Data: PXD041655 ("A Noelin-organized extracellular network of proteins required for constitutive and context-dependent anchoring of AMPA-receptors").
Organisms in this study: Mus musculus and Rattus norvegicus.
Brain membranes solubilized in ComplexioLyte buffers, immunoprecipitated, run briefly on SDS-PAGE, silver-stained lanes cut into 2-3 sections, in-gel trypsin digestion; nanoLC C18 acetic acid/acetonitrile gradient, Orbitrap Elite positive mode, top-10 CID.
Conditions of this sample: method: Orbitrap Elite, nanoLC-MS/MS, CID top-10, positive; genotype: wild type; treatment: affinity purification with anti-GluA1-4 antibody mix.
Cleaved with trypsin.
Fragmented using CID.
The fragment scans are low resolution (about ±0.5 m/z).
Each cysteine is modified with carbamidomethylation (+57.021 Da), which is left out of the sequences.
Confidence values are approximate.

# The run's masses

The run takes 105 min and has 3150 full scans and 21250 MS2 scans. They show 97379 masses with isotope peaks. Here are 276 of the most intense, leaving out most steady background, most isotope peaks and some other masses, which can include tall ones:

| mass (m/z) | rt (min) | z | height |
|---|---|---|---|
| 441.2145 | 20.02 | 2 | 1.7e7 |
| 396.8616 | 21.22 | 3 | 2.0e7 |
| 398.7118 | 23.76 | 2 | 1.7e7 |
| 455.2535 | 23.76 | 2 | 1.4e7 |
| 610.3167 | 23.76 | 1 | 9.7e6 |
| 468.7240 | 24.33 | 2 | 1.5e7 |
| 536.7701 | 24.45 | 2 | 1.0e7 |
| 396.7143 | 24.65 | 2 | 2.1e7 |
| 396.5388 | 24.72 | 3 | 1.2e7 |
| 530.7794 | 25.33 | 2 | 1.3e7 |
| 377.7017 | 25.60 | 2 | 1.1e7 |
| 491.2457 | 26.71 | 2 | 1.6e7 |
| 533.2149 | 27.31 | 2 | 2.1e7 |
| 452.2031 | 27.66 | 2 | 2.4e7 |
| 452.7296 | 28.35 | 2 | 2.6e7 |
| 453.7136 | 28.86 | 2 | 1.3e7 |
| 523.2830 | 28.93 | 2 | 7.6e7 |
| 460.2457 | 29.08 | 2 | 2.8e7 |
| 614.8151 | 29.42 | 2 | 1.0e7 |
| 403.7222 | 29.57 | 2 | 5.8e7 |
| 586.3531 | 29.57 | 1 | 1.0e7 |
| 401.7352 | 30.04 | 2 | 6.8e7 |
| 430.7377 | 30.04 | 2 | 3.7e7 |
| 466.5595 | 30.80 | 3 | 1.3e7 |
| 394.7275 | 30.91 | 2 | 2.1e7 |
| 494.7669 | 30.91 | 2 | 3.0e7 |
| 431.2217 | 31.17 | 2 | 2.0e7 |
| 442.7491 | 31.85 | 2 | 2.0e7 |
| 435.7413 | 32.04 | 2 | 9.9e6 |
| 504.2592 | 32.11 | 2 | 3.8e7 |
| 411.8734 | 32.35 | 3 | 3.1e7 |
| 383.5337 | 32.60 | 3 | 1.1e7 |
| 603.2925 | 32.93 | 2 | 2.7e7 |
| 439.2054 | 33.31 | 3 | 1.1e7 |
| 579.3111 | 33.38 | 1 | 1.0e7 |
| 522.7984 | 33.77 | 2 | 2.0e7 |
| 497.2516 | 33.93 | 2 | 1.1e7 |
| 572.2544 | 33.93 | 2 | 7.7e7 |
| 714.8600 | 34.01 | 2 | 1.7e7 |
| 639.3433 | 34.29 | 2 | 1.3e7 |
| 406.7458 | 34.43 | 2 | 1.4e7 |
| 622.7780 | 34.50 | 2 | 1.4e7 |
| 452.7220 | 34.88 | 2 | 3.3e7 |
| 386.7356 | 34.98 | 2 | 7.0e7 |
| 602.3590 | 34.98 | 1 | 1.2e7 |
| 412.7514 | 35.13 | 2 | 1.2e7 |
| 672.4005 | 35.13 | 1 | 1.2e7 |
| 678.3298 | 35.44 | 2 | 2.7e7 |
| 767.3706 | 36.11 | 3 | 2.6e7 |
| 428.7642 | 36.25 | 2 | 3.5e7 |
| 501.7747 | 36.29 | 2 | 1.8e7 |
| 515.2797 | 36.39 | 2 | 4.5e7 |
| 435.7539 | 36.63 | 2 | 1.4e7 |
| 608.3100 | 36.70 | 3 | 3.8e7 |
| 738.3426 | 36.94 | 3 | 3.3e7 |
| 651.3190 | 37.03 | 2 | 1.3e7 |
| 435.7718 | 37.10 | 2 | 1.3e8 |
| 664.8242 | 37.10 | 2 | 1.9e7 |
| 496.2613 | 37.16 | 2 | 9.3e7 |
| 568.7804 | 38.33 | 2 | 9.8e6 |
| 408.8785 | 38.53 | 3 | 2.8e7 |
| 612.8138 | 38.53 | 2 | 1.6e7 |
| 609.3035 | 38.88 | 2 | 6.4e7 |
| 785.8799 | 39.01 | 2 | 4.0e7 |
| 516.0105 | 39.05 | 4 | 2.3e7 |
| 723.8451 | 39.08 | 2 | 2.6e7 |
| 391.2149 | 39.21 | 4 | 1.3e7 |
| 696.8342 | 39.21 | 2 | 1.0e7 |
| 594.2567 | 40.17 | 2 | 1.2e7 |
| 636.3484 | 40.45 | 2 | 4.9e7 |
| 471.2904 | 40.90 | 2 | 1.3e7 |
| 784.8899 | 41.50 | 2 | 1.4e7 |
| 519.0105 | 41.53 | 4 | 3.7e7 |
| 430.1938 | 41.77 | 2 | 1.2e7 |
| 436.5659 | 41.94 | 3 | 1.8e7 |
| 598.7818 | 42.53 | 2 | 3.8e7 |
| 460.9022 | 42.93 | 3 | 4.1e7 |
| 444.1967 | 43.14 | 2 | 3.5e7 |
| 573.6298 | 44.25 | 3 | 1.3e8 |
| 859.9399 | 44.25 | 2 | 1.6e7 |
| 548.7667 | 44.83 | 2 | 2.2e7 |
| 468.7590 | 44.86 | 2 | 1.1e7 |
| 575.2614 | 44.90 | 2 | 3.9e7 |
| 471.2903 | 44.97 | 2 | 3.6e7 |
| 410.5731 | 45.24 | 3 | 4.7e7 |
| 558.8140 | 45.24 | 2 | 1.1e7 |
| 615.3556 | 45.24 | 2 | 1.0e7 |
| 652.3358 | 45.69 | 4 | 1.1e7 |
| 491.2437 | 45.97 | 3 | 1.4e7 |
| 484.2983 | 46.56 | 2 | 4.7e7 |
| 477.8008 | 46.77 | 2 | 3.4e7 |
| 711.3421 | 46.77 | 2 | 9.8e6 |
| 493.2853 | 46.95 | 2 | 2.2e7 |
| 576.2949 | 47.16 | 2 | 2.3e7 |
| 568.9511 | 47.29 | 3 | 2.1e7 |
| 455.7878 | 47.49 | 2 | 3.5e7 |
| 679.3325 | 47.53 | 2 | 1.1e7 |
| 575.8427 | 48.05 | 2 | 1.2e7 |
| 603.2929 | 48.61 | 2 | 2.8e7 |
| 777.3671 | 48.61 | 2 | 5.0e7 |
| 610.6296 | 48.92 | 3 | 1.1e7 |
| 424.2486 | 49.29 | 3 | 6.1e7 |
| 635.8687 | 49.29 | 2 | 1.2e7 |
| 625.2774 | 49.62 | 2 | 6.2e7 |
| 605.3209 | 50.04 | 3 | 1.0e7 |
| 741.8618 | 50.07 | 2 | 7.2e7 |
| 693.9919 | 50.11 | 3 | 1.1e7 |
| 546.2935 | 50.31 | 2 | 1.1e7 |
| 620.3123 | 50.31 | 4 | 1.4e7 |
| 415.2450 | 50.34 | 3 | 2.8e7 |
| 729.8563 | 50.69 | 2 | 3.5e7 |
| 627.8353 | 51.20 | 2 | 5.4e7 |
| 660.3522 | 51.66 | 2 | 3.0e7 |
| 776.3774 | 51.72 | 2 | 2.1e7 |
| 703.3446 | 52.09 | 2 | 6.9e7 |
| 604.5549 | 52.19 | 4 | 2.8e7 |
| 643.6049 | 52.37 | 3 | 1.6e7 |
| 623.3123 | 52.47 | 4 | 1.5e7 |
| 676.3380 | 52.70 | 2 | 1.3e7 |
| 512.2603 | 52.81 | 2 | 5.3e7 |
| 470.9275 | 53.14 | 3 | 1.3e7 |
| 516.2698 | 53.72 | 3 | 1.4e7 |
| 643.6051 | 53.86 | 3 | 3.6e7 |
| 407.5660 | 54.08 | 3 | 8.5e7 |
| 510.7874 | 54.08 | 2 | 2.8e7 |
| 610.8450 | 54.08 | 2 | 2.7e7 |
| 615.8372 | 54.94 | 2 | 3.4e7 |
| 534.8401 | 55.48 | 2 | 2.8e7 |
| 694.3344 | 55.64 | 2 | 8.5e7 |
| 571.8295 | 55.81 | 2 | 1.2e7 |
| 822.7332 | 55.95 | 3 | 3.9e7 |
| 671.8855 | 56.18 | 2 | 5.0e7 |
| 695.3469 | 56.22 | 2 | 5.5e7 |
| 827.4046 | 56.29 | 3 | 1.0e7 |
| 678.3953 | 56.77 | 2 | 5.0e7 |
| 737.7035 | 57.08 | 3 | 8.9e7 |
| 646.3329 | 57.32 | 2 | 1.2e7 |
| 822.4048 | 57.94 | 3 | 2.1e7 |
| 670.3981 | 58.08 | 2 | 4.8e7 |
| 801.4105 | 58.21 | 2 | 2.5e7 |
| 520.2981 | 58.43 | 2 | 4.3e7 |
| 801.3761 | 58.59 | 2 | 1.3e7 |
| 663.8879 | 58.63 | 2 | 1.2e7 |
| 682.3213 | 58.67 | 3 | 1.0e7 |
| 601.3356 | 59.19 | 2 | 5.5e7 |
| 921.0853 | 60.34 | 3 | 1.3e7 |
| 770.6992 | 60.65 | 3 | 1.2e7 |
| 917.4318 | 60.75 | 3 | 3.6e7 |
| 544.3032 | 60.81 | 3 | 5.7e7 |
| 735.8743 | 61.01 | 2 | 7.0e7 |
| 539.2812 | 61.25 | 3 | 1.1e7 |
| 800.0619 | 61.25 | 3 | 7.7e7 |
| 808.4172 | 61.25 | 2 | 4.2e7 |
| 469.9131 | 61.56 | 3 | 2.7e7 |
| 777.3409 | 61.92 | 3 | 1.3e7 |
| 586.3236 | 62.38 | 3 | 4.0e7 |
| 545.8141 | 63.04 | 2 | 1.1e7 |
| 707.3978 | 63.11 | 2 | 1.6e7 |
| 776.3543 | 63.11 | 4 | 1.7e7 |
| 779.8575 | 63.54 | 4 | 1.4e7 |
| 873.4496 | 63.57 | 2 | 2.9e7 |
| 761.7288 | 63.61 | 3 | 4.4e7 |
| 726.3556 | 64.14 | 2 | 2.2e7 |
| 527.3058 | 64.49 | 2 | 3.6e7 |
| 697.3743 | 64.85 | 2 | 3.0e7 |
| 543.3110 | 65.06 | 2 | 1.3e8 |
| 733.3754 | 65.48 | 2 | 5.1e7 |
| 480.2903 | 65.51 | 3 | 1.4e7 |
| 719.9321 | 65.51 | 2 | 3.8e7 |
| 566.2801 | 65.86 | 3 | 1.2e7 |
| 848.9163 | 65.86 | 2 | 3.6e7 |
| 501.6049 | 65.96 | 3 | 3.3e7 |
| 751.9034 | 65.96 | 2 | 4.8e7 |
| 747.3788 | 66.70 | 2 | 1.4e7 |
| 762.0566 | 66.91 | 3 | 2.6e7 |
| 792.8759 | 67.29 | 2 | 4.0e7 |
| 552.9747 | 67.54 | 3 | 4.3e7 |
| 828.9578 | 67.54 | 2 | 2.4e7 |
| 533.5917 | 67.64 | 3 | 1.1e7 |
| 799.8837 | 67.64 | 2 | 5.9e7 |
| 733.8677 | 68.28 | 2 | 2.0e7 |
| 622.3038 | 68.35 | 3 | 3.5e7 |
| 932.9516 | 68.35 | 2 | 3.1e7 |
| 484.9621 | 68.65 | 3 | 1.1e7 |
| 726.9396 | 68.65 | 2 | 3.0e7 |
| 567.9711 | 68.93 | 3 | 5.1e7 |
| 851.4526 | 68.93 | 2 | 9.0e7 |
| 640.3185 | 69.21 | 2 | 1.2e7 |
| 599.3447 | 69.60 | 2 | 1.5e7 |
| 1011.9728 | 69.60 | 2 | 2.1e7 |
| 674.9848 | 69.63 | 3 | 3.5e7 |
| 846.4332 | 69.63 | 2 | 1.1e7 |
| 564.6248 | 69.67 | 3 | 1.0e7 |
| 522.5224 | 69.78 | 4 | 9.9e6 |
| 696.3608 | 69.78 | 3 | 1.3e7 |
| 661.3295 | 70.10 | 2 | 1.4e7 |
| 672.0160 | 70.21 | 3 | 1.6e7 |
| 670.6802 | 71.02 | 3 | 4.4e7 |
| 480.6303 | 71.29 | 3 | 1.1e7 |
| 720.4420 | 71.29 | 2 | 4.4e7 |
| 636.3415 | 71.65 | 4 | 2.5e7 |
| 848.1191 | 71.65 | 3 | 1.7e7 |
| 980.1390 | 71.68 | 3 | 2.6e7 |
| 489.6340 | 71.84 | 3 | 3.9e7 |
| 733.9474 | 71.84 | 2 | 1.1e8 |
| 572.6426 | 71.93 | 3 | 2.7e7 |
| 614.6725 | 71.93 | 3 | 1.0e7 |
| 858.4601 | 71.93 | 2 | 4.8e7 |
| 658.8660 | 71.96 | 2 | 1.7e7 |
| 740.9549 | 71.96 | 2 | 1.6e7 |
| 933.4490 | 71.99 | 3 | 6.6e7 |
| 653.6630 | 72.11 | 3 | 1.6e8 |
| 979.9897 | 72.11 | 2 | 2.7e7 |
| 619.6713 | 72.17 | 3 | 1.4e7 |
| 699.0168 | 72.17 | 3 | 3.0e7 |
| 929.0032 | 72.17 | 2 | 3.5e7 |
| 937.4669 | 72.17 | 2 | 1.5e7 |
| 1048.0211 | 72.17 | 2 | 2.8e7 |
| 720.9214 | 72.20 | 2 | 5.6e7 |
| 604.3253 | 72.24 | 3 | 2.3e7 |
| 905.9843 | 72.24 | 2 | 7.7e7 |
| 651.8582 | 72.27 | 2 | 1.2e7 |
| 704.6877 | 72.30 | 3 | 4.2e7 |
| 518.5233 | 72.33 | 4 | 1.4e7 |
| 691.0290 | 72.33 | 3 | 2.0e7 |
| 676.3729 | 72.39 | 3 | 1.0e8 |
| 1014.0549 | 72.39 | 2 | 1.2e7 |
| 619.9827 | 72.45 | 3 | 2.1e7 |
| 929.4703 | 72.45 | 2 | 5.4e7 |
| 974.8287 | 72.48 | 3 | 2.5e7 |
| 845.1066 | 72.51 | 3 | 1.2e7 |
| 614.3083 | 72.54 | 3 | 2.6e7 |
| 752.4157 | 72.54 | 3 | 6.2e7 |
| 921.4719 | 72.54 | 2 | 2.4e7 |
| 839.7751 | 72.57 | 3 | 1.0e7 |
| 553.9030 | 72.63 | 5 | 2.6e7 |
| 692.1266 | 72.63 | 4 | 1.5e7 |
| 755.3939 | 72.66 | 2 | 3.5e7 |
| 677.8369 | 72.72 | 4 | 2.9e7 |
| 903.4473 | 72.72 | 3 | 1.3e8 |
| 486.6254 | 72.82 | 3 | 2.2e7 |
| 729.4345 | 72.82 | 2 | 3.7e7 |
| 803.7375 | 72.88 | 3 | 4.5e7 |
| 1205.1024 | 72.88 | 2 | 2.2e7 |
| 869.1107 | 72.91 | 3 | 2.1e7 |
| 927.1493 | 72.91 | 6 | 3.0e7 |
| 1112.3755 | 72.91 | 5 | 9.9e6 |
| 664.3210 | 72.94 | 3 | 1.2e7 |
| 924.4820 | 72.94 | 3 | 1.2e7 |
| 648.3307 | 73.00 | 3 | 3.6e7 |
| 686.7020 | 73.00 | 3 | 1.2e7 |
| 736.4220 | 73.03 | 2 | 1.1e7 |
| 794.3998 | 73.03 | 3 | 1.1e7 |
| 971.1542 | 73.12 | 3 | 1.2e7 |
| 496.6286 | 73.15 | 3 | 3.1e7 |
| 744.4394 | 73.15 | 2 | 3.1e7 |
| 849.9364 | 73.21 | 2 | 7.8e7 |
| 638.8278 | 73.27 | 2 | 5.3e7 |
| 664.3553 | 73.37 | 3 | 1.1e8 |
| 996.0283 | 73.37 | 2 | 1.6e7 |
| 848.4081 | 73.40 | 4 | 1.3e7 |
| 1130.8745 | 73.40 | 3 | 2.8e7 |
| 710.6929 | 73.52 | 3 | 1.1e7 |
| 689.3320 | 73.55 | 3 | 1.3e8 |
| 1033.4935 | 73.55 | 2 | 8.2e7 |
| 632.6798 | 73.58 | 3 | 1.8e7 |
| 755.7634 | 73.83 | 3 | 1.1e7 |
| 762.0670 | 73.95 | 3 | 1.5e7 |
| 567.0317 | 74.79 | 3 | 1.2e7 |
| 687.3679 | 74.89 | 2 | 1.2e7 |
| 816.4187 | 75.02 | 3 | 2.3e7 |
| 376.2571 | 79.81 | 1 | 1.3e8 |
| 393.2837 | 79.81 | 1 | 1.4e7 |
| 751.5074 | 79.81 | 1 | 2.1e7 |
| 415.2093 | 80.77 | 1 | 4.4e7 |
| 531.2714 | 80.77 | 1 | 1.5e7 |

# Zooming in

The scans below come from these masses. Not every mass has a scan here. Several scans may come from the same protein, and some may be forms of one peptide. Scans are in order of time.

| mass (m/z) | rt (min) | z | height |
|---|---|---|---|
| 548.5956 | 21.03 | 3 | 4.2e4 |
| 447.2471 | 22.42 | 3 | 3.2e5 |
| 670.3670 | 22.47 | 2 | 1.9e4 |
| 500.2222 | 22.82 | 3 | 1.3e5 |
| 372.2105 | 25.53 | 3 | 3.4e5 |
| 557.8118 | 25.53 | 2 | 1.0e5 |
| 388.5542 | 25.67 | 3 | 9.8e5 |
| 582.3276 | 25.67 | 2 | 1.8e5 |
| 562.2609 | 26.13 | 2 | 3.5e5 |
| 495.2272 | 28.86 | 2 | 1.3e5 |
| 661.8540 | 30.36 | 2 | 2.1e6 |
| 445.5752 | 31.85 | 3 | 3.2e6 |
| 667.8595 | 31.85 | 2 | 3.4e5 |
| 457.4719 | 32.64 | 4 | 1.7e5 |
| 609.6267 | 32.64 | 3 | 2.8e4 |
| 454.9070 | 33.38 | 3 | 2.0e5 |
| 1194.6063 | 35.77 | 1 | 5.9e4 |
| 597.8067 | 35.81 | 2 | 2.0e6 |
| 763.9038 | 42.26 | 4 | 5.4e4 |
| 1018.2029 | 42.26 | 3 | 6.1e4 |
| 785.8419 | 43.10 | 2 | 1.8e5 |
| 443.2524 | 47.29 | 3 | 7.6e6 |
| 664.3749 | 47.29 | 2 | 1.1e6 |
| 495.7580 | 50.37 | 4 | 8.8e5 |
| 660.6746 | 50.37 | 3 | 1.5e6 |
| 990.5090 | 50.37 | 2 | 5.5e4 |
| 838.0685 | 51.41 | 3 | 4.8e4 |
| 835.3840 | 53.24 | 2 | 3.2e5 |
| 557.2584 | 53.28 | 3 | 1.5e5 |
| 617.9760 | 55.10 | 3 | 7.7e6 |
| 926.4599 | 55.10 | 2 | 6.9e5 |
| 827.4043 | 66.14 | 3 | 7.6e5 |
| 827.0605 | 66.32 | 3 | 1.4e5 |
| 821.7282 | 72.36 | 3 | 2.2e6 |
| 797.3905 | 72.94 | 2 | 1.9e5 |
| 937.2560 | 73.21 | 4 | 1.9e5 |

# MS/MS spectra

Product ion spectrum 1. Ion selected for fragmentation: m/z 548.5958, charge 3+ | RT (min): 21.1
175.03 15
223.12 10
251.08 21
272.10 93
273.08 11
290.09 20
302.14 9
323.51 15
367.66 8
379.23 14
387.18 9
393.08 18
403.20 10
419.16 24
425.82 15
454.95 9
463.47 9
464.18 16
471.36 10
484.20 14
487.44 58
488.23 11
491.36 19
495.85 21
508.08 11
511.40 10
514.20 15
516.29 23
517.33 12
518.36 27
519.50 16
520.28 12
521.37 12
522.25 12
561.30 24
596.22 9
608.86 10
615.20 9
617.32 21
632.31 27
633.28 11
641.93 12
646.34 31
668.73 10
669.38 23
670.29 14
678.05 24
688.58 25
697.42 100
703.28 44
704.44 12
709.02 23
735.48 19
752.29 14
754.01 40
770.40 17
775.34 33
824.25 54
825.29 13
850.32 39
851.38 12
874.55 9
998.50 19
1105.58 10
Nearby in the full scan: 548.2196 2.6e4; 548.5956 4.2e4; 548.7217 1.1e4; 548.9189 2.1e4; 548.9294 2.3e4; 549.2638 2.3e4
Marked peaks: 175.03: y1, 223.12: a2, 251.08: b2, 272.10: y2-H2O, 290.09: y2, 419.16: y3, 596.22: b5, 617.32: y11++, 646.34: y5, 668.73: b12-H2O++, 678.05: b12++, 697.42: y12++, 735.48: b13++, 752.29: b7-H2O, 754.01: y13++, 770.40: b7, 775.34: y6, 874.55: y7, 998.50: b9, 1105.58: y10
Matches:
- HLCQGSSVEVKEDR (confidence 0.99)

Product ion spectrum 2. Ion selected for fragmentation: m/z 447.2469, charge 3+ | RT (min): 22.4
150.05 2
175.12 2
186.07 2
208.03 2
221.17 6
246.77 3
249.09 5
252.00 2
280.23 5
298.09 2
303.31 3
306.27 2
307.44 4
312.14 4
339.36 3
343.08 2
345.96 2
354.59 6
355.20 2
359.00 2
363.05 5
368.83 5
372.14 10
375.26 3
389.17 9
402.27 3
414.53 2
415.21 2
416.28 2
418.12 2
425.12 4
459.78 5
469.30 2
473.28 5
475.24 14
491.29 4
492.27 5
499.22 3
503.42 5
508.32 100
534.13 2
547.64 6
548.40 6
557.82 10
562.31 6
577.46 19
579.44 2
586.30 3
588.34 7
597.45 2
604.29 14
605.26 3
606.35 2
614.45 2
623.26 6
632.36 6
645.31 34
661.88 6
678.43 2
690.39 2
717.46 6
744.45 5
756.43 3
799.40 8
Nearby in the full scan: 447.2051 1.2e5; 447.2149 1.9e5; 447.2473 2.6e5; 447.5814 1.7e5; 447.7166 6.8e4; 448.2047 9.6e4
Marked peaks: 303.31: y2, 402.27: y3, 459.78: y8++, 491.29: b5-H2O, 492.27: b5-NH3, 503.42: y4, 508.32: y9++, 557.82: y10++, 632.36: y5
Matches:
- QPVPSAQETVRK (confidence 0.99)

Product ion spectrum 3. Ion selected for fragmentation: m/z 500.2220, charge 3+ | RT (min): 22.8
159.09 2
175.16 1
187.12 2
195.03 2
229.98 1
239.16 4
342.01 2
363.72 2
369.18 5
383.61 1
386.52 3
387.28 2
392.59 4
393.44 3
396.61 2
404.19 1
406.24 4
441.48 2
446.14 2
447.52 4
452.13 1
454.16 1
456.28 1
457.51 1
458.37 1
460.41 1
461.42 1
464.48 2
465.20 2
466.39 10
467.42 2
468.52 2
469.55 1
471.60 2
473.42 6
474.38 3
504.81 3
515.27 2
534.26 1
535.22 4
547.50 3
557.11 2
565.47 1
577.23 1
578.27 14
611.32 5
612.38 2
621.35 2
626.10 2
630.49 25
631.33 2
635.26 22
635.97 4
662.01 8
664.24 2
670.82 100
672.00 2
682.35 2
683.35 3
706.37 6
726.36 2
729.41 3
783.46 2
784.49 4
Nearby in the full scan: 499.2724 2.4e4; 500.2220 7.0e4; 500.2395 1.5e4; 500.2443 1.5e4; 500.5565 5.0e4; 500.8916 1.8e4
Marked peaks: 159.09: b2, 406.24: y3, 504.81: y8++, 535.22: y4, 547.50: b10++, 578.27: b6 or y9++, 635.26: y10++, 664.24: y5, 670.82: y11++, 706.37: y12++
Matches:
- SAANFSEKEEACR (confidence 0.99)

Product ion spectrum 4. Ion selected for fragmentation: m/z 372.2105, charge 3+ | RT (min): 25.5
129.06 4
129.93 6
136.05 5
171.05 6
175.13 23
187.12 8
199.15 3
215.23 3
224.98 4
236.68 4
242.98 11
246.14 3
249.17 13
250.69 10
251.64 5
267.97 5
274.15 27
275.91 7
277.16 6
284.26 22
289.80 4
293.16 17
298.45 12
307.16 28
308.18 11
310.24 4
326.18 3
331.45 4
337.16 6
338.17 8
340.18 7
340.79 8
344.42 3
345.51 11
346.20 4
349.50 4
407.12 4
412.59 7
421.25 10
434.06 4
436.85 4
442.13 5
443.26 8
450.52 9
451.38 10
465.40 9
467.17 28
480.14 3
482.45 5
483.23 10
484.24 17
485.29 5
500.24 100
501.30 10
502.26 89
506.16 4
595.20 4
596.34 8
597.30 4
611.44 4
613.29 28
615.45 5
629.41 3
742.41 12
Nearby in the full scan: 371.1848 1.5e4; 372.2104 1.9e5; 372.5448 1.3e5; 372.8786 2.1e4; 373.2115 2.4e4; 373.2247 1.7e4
Marked peaks: 175.13: y1, 187.12: y3++, 250.69: b4++, 274.15: y2, 307.16: b5++, 421.25: b7++, 436.85: y7++, 483.23: b4-NH3, 484.24: y4-H2O, 500.24: b4, 501.30: b4 isotope, 502.26: y4, 613.29: b5, 615.45: y5, 742.41: b6
Matches:
- KNQELEVVR (confidence 0.99)

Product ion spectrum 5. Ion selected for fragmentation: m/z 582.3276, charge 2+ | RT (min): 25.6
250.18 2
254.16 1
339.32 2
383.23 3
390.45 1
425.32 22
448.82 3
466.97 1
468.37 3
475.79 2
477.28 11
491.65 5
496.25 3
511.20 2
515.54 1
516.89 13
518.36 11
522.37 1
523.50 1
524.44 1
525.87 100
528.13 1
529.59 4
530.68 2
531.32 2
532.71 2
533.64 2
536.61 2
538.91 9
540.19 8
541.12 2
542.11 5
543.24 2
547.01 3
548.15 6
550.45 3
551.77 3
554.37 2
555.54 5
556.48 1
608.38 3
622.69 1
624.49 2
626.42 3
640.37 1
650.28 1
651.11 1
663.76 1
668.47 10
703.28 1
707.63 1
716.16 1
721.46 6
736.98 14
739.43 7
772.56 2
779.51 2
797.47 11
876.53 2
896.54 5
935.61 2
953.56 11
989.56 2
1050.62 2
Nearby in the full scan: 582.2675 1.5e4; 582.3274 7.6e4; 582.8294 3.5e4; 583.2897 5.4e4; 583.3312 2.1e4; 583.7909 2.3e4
Marked peaks: 425.32: y3, 448.82: y7++, 477.28: y8++, 496.25: b5, 516.89: y9-H2O++, 525.87: y9++, 540.19: y4, 541.12: y4 isotope, 668.47: y5, 721.46: b7-H2O, 739.43: b7, 797.47: y6, 896.54: y7, 953.56: y8, 989.56: b9, 1050.62: y9
Matches:
- IPGVEKDHLR (confidence 0.99)

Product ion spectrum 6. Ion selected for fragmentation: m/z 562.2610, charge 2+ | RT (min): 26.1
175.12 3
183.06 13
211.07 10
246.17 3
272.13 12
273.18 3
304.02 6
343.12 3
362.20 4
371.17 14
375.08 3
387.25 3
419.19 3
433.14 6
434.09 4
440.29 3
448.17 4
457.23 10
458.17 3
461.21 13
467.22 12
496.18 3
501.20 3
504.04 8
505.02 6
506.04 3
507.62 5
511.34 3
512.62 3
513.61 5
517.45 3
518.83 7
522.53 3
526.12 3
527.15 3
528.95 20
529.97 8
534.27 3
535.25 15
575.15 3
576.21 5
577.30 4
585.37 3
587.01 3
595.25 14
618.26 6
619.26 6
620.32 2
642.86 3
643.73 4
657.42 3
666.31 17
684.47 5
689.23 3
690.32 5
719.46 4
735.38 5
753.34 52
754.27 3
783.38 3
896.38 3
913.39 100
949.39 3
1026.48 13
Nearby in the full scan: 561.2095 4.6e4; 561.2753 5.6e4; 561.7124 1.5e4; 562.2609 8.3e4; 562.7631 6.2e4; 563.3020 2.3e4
Marked peaks: 175.12: y1, 183.06: a2, 211.07: b2, 343.12: a3, 371.17: b3, 457.23: y7++, 467.22: y3, 501.20: a5, 595.25: y4, 657.42: b6, 666.31: y5, 735.38: y6-H2O, 753.34: y6, 754.27: y6 isotope, 896.38: y7-NH3, 913.39: y7, 949.39: b8, 1026.48: y8
Matches:
- PLCSAQYER (confidence 0.99)

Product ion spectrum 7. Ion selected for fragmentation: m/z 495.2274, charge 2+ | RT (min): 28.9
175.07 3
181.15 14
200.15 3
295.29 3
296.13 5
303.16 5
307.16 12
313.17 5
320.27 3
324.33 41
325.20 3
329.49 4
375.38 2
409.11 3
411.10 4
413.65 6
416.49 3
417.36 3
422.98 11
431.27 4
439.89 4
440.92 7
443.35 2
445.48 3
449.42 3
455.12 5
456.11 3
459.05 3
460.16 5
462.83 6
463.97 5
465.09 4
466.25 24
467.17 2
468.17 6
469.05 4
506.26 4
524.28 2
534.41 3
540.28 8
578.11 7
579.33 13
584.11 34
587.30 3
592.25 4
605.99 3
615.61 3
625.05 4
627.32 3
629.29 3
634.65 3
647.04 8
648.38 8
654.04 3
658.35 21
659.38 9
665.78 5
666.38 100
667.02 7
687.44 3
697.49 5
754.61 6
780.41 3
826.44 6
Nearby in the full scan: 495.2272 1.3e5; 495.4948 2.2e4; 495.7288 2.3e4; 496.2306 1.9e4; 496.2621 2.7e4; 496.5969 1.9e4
Marked peaks: 175.07: y1, 296.13: a2, 303.16: y2, 411.10: b3, 466.25: y3, 467.17: y3 isotope, 506.26: b4-H2O, 524.28: b4, 579.33: y4, 648.38: y5-H2O, 666.38: y5, 687.44: b5, 826.44: y6
Matches:
- YCSLYQR (confidence 0.99)

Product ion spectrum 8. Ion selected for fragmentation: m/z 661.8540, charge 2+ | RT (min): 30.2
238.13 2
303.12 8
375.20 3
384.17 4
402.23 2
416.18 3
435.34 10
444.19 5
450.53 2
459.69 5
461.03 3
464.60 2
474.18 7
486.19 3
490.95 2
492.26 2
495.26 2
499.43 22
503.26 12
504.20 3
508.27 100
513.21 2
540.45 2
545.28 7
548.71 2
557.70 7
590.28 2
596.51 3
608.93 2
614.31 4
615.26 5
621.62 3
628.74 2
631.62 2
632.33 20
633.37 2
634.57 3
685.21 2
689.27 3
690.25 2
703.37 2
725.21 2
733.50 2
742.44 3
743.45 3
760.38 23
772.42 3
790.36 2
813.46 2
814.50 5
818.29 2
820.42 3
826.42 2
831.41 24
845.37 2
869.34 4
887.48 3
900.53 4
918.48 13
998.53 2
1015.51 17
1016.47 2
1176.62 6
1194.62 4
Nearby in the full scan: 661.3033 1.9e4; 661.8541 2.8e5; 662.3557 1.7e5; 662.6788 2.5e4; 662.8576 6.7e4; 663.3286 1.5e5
Against scan 2, the neutral mass is about 17.03 Da lighter. The peaks in common include scan 2's y2, y3, y4, y5, y8++ and y9++.
Marked peaks: 303.12: y2, 384.17: y3-H2O, 402.23: y3, 416.18: y7++, 459.69: y8++, 474.18: b5-H2O, 486.19: y4-NH3, 492.26: b5, 499.43: y9-H2O++, 503.26: y4, 504.20: y4 isotope, 508.27: y9++, 545.28: b6-H2O, 614.31: y5-H2O, 615.26: y5-NH3, 632.33: y5, 633.37: y5 isotope, 742.44: y6-H2O, 760.38: y6, 813.46: y7-H2O, 820.42: b8, 831.41: y7, 900.53: y8-H2O, 918.48: y8, 998.53: y9-NH3, 1015.51: y9, 1016.47: y9 isotope, 1176.62: b11, 1194.62: y11-NH3
Matches:
- (-17.03)-QPVPSAQETVRK (confidence 0.99)

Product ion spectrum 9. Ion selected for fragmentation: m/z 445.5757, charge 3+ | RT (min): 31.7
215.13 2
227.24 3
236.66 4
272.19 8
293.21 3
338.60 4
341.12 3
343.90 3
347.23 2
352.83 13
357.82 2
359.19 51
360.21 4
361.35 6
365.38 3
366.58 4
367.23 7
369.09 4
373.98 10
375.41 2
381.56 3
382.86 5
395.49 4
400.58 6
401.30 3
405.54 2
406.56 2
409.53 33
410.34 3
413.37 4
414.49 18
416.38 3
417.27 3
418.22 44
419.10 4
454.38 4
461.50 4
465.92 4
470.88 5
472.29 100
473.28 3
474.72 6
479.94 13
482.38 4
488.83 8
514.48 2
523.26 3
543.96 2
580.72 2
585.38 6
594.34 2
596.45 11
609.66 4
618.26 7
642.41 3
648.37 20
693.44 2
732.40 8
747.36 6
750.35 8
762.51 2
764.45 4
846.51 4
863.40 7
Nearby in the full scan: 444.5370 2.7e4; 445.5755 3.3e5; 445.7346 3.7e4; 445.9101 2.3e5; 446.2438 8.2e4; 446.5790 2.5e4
Marked peaks: 272.19: y2, 359.19: y3, 360.21: y3 isotope, 418.22: y8-H2O++, 472.29: y4, 473.28: y4 isotope, 479.94: b10-H2O++, 488.83: b10++, 585.38: y5, 642.41: y6, 750.35: b8, 863.40: b9
Matches:
- VGTHSPNGLLSPR (confidence 0.99)

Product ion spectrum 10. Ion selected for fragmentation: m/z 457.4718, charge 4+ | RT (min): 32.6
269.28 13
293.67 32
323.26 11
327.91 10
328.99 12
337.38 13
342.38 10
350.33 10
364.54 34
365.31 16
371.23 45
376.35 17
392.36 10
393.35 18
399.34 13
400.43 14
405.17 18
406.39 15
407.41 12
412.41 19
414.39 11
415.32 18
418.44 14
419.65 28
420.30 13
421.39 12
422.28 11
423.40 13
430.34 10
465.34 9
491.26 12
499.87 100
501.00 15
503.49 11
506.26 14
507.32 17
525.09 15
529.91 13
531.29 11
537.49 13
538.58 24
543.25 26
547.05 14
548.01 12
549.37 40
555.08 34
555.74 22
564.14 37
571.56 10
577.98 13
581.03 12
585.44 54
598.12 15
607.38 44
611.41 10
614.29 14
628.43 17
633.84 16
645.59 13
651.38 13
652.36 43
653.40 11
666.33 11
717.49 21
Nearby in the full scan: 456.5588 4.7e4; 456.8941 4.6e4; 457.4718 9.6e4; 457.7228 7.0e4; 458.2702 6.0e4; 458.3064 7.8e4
Marked peaks: 415.32: b7++, 499.87: y8++, 564.14: y9++, 607.38: y10++, 614.29: b5, 652.36: y5, 653.40: y5 isotope
Matches:
- YEHALSQCSVDVYKK (confidence 0.99)

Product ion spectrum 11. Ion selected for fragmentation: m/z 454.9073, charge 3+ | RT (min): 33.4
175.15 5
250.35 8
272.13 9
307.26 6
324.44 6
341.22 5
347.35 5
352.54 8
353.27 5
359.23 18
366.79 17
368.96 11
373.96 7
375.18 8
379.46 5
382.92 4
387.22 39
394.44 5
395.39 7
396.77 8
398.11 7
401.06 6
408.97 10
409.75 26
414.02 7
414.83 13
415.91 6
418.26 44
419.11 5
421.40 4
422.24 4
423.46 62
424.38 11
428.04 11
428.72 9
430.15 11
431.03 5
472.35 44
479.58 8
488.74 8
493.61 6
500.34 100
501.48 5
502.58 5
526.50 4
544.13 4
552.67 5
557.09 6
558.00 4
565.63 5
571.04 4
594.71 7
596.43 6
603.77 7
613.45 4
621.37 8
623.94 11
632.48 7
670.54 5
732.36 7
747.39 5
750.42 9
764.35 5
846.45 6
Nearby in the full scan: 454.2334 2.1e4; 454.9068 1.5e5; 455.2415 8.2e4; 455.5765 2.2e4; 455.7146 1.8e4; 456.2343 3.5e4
Marked peaks: none
Matches: not identified

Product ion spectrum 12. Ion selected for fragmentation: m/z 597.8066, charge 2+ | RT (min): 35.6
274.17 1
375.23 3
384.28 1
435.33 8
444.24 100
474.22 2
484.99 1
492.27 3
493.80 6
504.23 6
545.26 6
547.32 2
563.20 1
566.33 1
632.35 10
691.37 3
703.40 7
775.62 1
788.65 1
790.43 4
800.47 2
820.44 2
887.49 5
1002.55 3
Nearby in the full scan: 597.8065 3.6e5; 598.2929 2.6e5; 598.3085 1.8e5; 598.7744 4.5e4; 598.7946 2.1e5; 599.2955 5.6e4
Compared with scan 8, the neutral mass is about 128.09 Da lighter. The peaks in common include scan 8's b5 and b8. Shifted by that mass: that scan's y3 to 274.17 (y2 here), y4 to 375.23 (y3 here), y5 to 504.23 (y4 here), y6 to 632.35 (y5 here), y7 to 703.40 (y6 here).
Marked peaks: 274.17: y2, 375.23: y3, 435.33: y8-H2O++, 444.24: y8++, 474.22: b5-H2O, 492.27: b5, 493.80: y9++, 504.23: y4, 545.26: b6-H2O, 632.35: y5, 691.37: b7, 703.40: y6, 790.43: y7, 820.44: b8, 887.49: y8, 1002.55: b10-H2O
Matches:
- (-17.03)-QPVPSAQETVR (confidence 0.99)

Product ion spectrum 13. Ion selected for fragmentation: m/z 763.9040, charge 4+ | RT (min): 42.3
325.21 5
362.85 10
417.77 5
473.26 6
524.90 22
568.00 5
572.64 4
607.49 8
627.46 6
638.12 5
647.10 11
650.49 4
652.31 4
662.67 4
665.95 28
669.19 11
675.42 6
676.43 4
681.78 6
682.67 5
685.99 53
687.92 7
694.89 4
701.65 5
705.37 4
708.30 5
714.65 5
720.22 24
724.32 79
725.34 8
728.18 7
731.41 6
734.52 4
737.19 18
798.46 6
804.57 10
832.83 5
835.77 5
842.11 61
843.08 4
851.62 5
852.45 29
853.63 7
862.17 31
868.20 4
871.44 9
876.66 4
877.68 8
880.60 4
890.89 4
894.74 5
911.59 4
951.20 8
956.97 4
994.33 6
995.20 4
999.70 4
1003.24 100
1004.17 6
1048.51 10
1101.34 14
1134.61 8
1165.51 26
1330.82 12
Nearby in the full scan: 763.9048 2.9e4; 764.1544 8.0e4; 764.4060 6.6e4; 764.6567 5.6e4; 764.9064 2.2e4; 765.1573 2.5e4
Marked peaks: 362.85: y8++, 473.26: y5, 524.90: y11++, 607.49: b13-H2O++, 665.95: b14++, 685.99: y14++, 724.32: y8, 725.34: y8 isotope, 798.46: b8, 804.57: y17-H2O++ or y25+++, 842.11: b18++, 852.45: y9, 853.63: y9 isotope, 862.17: y18++, 911.59: y19++, 1003.24: b21++, 1048.51: y11, 1101.34: b23++, 1134.61: b12, 1165.51: b24++, 1330.82: b14 or b28-NH3++
Matches:
- ANSVQAARPAPAPVPSPAPPQPVQPGPPGGSR (confidence 0.99)

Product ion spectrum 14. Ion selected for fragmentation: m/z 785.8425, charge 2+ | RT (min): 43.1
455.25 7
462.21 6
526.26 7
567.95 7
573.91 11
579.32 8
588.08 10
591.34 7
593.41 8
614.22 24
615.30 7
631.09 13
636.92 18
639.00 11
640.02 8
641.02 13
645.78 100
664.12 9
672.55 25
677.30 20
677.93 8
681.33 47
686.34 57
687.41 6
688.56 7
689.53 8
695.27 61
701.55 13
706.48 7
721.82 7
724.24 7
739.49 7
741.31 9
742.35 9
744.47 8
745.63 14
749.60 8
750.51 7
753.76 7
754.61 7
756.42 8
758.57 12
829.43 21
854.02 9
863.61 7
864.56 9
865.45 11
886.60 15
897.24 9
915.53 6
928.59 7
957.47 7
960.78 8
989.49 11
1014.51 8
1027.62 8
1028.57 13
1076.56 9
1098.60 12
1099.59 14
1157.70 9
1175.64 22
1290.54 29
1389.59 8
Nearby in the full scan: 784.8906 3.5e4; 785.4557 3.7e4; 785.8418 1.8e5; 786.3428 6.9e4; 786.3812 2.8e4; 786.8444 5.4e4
Marked peaks: 614.22: b5, 615.30: b5 isotope, 645.78: b11++, 686.34: b12-H2O++, 695.27: b12++ or y12-H2O++, 701.55: b6, 724.24: y6-H2O, 742.35: y6, 829.43: b7, 957.47: y8, 989.49: b8, 1076.56: b9, 1157.70: b10-H2O, 1175.64: b10, 1290.54: b11, 1389.59: b12
Matches:
- YEHALSQCSVDVY (confidence 0.99)

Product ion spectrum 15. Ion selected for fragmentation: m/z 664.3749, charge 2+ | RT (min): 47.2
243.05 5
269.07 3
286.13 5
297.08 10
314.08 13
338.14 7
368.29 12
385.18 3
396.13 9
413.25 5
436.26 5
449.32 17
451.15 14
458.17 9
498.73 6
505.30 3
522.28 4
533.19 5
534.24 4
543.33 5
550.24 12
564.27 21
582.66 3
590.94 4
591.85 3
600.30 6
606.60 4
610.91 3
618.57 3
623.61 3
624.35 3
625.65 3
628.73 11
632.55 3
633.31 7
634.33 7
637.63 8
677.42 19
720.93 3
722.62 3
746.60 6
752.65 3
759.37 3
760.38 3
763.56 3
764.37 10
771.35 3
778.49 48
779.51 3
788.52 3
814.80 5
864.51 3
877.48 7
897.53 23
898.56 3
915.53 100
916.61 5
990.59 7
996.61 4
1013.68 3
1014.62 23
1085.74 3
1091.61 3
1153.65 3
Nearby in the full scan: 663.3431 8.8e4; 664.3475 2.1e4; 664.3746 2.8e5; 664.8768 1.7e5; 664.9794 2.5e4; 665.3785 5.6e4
Marked peaks: 243.05: b3, 286.13: a4, 297.08: b4-NH3, 314.08: b4, 338.14: y2, 385.18: a5, 396.13: b5-NH3, 413.25: b5, 449.32: y7-H2O++, 451.15: y3, 458.17: y7++, 522.28: a6, 533.19: b6-NH3, 543.33: y9++, 550.24: b6, 564.27: y4, 600.30: y10++, 628.73: y11++, 633.31: b7-H2O, 677.42: y5, 764.37: b8, 778.49: y6, 779.51: y6 isotope, 877.48: b9, 897.53: y7-H2O, 915.53: y7, 916.61: y7 isotope, 990.59: b10, 996.61: y8-H2O, 1014.62: y8, 1085.74: y9, 1153.65: b11
Matches:
- AGNAVHTLLLYR (confidence 0.99)

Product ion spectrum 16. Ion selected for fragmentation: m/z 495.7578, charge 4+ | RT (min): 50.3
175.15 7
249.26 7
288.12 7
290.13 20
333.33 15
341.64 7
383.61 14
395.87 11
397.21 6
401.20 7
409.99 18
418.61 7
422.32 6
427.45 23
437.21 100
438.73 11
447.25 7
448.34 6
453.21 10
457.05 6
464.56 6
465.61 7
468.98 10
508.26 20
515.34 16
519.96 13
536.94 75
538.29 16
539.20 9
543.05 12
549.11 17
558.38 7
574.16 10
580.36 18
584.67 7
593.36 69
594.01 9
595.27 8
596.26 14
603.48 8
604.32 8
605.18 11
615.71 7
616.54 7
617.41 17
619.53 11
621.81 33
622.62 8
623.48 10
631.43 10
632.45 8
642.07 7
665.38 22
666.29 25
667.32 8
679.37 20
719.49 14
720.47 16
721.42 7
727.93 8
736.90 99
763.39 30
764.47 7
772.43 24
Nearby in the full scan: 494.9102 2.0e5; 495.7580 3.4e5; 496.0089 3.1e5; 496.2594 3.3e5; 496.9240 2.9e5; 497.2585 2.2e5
Marked peaks: 175.15: y1, 290.13: y2, 437.21: y3, 438.73: b7++, 508.26: y4, 536.94: b9++, 593.36: b10++, 621.81: b11++, 679.37: b12++, 720.47: b6, 721.42: b6 isotope, 727.93: b13-H2O++, 736.90: b13++, 763.39: b14-H2O++, 772.43: b14++
Matches:
- KYLESVRPVLGDDAFDR (confidence 0.99)

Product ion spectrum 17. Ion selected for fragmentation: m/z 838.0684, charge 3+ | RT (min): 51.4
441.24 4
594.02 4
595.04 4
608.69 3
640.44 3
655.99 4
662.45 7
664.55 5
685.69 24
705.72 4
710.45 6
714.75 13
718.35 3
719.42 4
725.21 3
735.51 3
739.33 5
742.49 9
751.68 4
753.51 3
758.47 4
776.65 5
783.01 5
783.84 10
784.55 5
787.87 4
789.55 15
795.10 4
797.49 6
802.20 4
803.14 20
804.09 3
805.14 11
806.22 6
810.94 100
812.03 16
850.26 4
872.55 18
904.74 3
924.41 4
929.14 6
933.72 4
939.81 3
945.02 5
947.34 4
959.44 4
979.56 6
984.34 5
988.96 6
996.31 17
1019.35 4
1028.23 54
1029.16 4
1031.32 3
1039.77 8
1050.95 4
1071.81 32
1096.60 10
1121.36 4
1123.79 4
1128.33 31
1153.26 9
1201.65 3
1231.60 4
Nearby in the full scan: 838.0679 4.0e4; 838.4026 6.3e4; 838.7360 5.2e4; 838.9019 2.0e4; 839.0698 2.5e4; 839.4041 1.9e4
Marked peaks: 441.24: b4-NH3, 640.44: y10++, 685.69: y17+++, 714.75: y18+++, 742.49: y12++, 789.55: y20-H2O+++, 872.55: y14++, 929.14: y15++, 959.44: b17++, 979.56: y16++, 1028.23: y17++, 1071.81: y18++, 1128.33: y19++
Matches:
- QEISPTLLM(+15.99)GM(+15.99)RPLCSAQYER (confidence 0.99)

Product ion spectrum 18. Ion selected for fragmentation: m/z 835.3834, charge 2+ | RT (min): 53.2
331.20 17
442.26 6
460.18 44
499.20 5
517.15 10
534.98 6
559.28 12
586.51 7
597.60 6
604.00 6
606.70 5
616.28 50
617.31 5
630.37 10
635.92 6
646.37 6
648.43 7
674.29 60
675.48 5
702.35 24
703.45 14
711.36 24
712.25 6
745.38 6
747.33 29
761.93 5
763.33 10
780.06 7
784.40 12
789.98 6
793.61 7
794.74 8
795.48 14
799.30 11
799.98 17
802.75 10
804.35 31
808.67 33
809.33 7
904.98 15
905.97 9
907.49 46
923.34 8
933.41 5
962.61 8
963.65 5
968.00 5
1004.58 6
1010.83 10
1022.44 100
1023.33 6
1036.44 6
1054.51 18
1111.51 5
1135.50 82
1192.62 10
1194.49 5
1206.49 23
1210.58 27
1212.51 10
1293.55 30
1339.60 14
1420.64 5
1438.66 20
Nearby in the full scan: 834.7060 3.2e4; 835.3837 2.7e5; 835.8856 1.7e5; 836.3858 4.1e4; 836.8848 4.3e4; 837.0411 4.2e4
Marked peaks: 331.20: y3, 442.26: y4-H2O, 460.18: y4, 517.15: b5-H2O, 559.28: y5, 604.00: y11++, 616.28: y6, 617.31: y6 isotope, 630.37: b6-H2O, 648.43: b6, 702.35: y13-H2O++, 711.36: y13++, 745.38: b7-H2O, 747.33: y7, 761.93: y14++, 763.33: b7, 907.49: y8, 923.34: b8, 1022.44: y9, 1023.33: y9 isotope, 1036.44: b9-H2O, 1054.51: b9, 1111.51: b10, 1135.50: y10, 1206.49: y11, 1210.58: b11, 1293.55: y12, 1339.60: b12, 1420.64: b13-H2O, 1438.66: b13
Matches:
- FTQSALDCMGVEVGR (confidence 0.99)

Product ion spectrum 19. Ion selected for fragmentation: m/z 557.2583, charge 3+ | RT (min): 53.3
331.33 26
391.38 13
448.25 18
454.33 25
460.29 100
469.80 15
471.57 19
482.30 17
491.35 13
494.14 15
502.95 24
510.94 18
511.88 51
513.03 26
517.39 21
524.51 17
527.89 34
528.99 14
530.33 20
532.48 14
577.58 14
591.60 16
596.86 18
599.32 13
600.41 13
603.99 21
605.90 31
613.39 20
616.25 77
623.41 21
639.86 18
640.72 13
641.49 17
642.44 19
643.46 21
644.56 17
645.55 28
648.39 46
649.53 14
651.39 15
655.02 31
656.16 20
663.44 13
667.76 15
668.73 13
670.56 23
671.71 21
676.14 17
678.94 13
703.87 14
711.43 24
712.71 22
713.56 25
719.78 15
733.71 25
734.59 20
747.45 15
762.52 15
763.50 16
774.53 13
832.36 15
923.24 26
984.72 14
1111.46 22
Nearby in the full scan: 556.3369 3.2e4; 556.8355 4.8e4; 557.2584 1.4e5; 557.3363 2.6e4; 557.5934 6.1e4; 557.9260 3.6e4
Same neutral mass as scan 18, in a different charge state and at about the same time. The peaks in common include that scan's b6, b7, b10, y3, y4, y6, y7 and y11++.
Marked peaks: 331.33: y3, 454.33: y8++, 460.29: y4, 511.88: y9++, 527.89: b9++, 599.32: y6-NH3, 603.99: y11++, 605.90: b11++, 616.25: y6, 648.39: b6, 649.53: b6 isotope, 670.56: b12++, 719.78: b13++, 747.45: y7, 763.50: b7, 1111.46: b10
Matches:
- FTQSALDCMGVEVGR (confidence 0.99)

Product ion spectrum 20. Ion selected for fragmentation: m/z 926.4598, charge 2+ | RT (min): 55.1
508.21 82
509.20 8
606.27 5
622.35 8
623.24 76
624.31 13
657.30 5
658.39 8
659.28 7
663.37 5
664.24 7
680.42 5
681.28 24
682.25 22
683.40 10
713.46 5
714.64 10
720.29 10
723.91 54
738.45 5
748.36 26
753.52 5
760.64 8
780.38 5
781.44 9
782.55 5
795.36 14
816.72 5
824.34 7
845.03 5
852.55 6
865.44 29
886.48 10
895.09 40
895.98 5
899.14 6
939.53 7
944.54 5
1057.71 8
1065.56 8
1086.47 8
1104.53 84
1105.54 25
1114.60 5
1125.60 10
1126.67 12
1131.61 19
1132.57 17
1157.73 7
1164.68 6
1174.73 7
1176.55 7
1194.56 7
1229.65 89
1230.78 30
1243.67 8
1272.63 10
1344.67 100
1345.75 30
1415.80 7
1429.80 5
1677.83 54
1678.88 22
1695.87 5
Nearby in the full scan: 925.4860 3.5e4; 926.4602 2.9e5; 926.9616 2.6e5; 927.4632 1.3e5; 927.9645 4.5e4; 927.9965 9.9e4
Marked peaks: 508.21: y4, 509.20: y4 isotope, 606.27: y5-NH3, 623.24: y5, 624.31: y5 isotope, 680.42: y12++, 720.29: y6-H2O, 723.91: y13++, 738.45: y6, 748.36: b6, 795.36: y7, 845.03: y15++, 944.54: b8, 1057.71: b9, 1086.47: y10-H2O, 1104.53: y10, 1105.54: y10 isotope, 1114.60: b10, 1229.65: b11, 1230.78: b11 isotope, 1243.67: y11-NH3, 1344.67: b12, 1345.75: b12 isotope, 1415.80: b13, 1429.80: y13-NH3, 1677.83: b15, 1678.88: b15 isotope
Matches:
- YLESVRPVLGDDAFDR (confidence 0.99)

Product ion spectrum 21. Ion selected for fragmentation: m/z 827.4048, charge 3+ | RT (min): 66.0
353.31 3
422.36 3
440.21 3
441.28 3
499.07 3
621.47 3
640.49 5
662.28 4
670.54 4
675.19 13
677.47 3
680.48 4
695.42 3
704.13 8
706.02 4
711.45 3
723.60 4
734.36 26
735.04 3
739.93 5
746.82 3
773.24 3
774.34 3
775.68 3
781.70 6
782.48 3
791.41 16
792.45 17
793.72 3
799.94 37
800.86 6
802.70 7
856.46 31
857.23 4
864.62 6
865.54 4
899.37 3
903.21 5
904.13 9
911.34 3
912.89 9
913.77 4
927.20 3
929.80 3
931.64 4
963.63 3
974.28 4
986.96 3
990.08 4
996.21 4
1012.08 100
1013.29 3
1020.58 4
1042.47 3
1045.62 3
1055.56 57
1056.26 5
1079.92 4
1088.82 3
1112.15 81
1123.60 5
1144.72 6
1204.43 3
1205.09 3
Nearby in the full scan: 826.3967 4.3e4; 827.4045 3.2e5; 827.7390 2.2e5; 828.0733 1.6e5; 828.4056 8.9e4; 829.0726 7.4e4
Relative to scan 17, the neutral mass is about 31.99 Da lighter. Recurring here: scan 17's y10++. Moved by the same mass, divided by the ion's charge: that scan's y14++ to 856.46, y15++ to 912.89, y16++ to 963.63, y17++ to 1012.08, y17+++ to 675.19.
Marked peaks: 440.21: b4-H2O, 640.49: y10++, 675.19: y17+++, 704.13: y18+++, 706.02: y11++, 734.36: y12++, 799.94: y13++, 856.46: y14++, 904.13: y15-H2O++, 912.89: y15++, 963.63: y16++, 1012.08: y17++, 1055.56: y18++, 1112.15: y19++, 1123.60: y9
Matches:
- QEISPTLLMGMRPLCSAQYER (confidence 0.99)

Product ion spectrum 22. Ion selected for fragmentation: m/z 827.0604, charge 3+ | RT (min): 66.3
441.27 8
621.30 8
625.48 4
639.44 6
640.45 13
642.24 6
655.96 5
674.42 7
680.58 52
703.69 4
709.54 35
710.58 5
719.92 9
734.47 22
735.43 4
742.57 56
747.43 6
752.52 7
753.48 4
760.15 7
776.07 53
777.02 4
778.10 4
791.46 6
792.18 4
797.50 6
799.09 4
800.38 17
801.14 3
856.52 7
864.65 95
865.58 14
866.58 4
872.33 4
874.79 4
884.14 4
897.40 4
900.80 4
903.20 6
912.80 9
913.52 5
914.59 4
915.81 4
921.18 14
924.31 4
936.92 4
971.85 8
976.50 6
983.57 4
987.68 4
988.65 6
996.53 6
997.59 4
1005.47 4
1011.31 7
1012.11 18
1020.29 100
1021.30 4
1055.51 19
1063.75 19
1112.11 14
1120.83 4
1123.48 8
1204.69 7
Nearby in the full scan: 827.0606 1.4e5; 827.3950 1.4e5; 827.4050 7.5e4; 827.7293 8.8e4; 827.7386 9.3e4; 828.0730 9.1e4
Marked peaks: 441.27: b4, 621.30: b6-H2O, 639.44: b6, 640.45: y10++, 680.58: y17+++, 709.54: y18+++, 734.47: b7-H2O, 742.57: y12++, 752.52: b7, 864.65: y14++, 913.52: y7, 921.18: y15++, 971.85: y16++, 996.53: b9, 997.59: b9 isotope, 1020.29: y17++, 1063.75: y18++, 1123.48: y9
Matches:
- (-17.03)-QEISPTLLMGM(+15.99)RPLCSAQYER (confidence 0.95)

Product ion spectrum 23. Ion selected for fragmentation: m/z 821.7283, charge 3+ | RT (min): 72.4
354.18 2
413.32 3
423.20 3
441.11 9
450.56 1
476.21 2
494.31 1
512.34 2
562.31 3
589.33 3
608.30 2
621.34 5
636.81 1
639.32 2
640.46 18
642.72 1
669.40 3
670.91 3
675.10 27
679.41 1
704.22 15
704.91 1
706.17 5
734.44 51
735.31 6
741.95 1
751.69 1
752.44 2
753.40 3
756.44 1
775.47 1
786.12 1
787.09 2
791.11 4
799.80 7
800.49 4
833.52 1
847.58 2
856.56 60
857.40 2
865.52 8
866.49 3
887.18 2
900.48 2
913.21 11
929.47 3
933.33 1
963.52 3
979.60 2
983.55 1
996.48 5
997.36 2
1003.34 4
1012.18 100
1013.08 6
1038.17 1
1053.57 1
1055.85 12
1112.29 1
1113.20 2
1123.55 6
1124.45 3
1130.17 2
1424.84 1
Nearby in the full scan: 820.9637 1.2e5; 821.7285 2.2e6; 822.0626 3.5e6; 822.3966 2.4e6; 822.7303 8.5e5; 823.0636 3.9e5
Compared with scan 22, the neutral mass is about 16.00 Da lighter. Shared peaks include that scan's b4, b6, b7, b9, y9 and y10++. Shifted by that mass, divided by the ion's charge: that scan's y12++ to 734.44, y14++ to 856.56, y16++ to 963.52, y17++ to 1012.18, y17+++ to 675.10.
Marked peaks: 423.20: b4-H2O, 441.11: b4, 562.31: y9++, 621.34: b6-H2O, 639.32: b6, 640.46: y10++, 670.91: b12++, 675.10: y17+++, 704.22: y18+++, 706.17: y11++, 734.44: y12++, 752.44: b7, 753.40: y6, 799.80: y13++, 856.56: y14++, 865.52: b8, 866.49: b8 isotope, 913.21: y15++ or y7, 963.52: y16++, 996.48: b9, 997.36: b9 isotope, 1012.18: y17++, 1055.85: y18++, 1123.55: y9, 1124.45: y9 isotope
Matches:
- (-17.03)-QEISPTLLMGMRPLCSAQYER (confidence 0.99)

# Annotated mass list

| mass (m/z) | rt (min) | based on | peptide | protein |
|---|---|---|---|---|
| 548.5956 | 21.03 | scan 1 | HLCQGSSVEVKEDR | Cul9 |
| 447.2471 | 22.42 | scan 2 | QPVPSAQETVRK | Cpt1c |
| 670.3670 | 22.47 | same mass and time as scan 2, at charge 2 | QPVPSAQETVRK | Cpt1c |
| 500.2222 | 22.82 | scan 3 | SAANFSEKEEACR | Cul9 |
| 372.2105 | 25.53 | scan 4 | KNQELEVVR | Dctn1 |
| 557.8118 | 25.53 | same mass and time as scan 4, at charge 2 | KNQELEVVR | Dctn1 |
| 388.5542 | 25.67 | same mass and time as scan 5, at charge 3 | IPGVEKDHLR | Cpt1c |
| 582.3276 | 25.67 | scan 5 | IPGVEKDHLR | Cpt1c |
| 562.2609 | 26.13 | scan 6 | PLCSAQYER | Cpt1c |
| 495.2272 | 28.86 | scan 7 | YCSLYQR | Cul9 |
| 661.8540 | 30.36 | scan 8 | (-17.03)-QPVPSAQETVRK | Cpt1c |
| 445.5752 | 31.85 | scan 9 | VGTHSPNGLLSPR | Cpt1c |
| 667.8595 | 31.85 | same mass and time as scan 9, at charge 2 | VGTHSPNGLLSPR | Cpt1c |
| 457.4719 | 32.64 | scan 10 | YEHALSQCSVDVYKK | Dctn1 |
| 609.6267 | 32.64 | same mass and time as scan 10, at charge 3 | YEHALSQCSVDVYKK | Dctn1 |
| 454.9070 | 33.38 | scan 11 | not assigned | - |
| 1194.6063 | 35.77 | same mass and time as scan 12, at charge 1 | (-17.03)-QPVPSAQETVR | Cpt1c |
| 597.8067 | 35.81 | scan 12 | (-17.03)-QPVPSAQETVR | Cpt1c |
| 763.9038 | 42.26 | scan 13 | ANSVQAARPAPAPVPSPAPPQPVQPGPPGGSR | Rph3a |
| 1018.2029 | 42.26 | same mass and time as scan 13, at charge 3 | ANSVQAARPAPAPVPSPAPPQPVQPGPPGGSR | Rph3a |
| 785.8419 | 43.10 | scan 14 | YEHALSQCSVDVY | Dctn1 |
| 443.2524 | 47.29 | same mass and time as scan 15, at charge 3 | AGNAVHTLLLYR | Cpt1c |
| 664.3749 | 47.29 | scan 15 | AGNAVHTLLLYR | Cpt1c |
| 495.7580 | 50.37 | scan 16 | KYLESVRPVLGDDAFDR | Cpt1c |
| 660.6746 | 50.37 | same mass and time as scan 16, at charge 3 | KYLESVRPVLGDDAFDR | Cpt1c |
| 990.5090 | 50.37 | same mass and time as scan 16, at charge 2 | KYLESVRPVLGDDAFDR | Cpt1c |
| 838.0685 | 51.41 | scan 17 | QEISPTLLM(+15.99)GM(+15.99)RPLCSAQYER | Cpt1c |
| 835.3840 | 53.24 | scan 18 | FTQSALDCMGVEVGR | Dctn1 |
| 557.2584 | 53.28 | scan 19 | FTQSALDCMGVEVGR | Dctn1 |
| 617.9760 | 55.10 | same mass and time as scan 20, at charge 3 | YLESVRPVLGDDAFDR | Cpt1c |
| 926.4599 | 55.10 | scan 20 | YLESVRPVLGDDAFDR | Cpt1c |
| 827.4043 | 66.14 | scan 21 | QEISPTLLMGMRPLCSAQYER | Cpt1c |
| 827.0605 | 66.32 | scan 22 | (-17.03)-QEISPTLLMGM(+15.99)RPLCSAQYER | Cpt1c |
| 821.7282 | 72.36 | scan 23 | (-17.03)-QEISPTLLMGMRPLCSAQYER | Cpt1c |
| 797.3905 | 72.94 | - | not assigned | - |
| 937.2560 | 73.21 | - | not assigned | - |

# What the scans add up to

- Scans 1, 3 and 7: 3 peptides of Cullin-9 (Cul9, Q80TT8). These scans cover residues 603-615, 1157-1170 and 1505-1511 of its 2530 residues.
- Scans 2, 5, 6, 8, 9, 12, 15, 16, 17, 20, 21, 22 and 23: 9 peptides of Palmitoyl thioesterase CPT1C (Cpt1c, Q8BGD5). These scans cover residues 174-201, 271-282, 288-308, 315-324 and 343-355 of its 798 residues.
- Scans 4, 10, 14, 18 and 19: 4 peptides of Dynactin subunit 1 (Dctn1, O08788). These scans cover residues 398-406, 670-684 and 752-766 of its 1281 residues.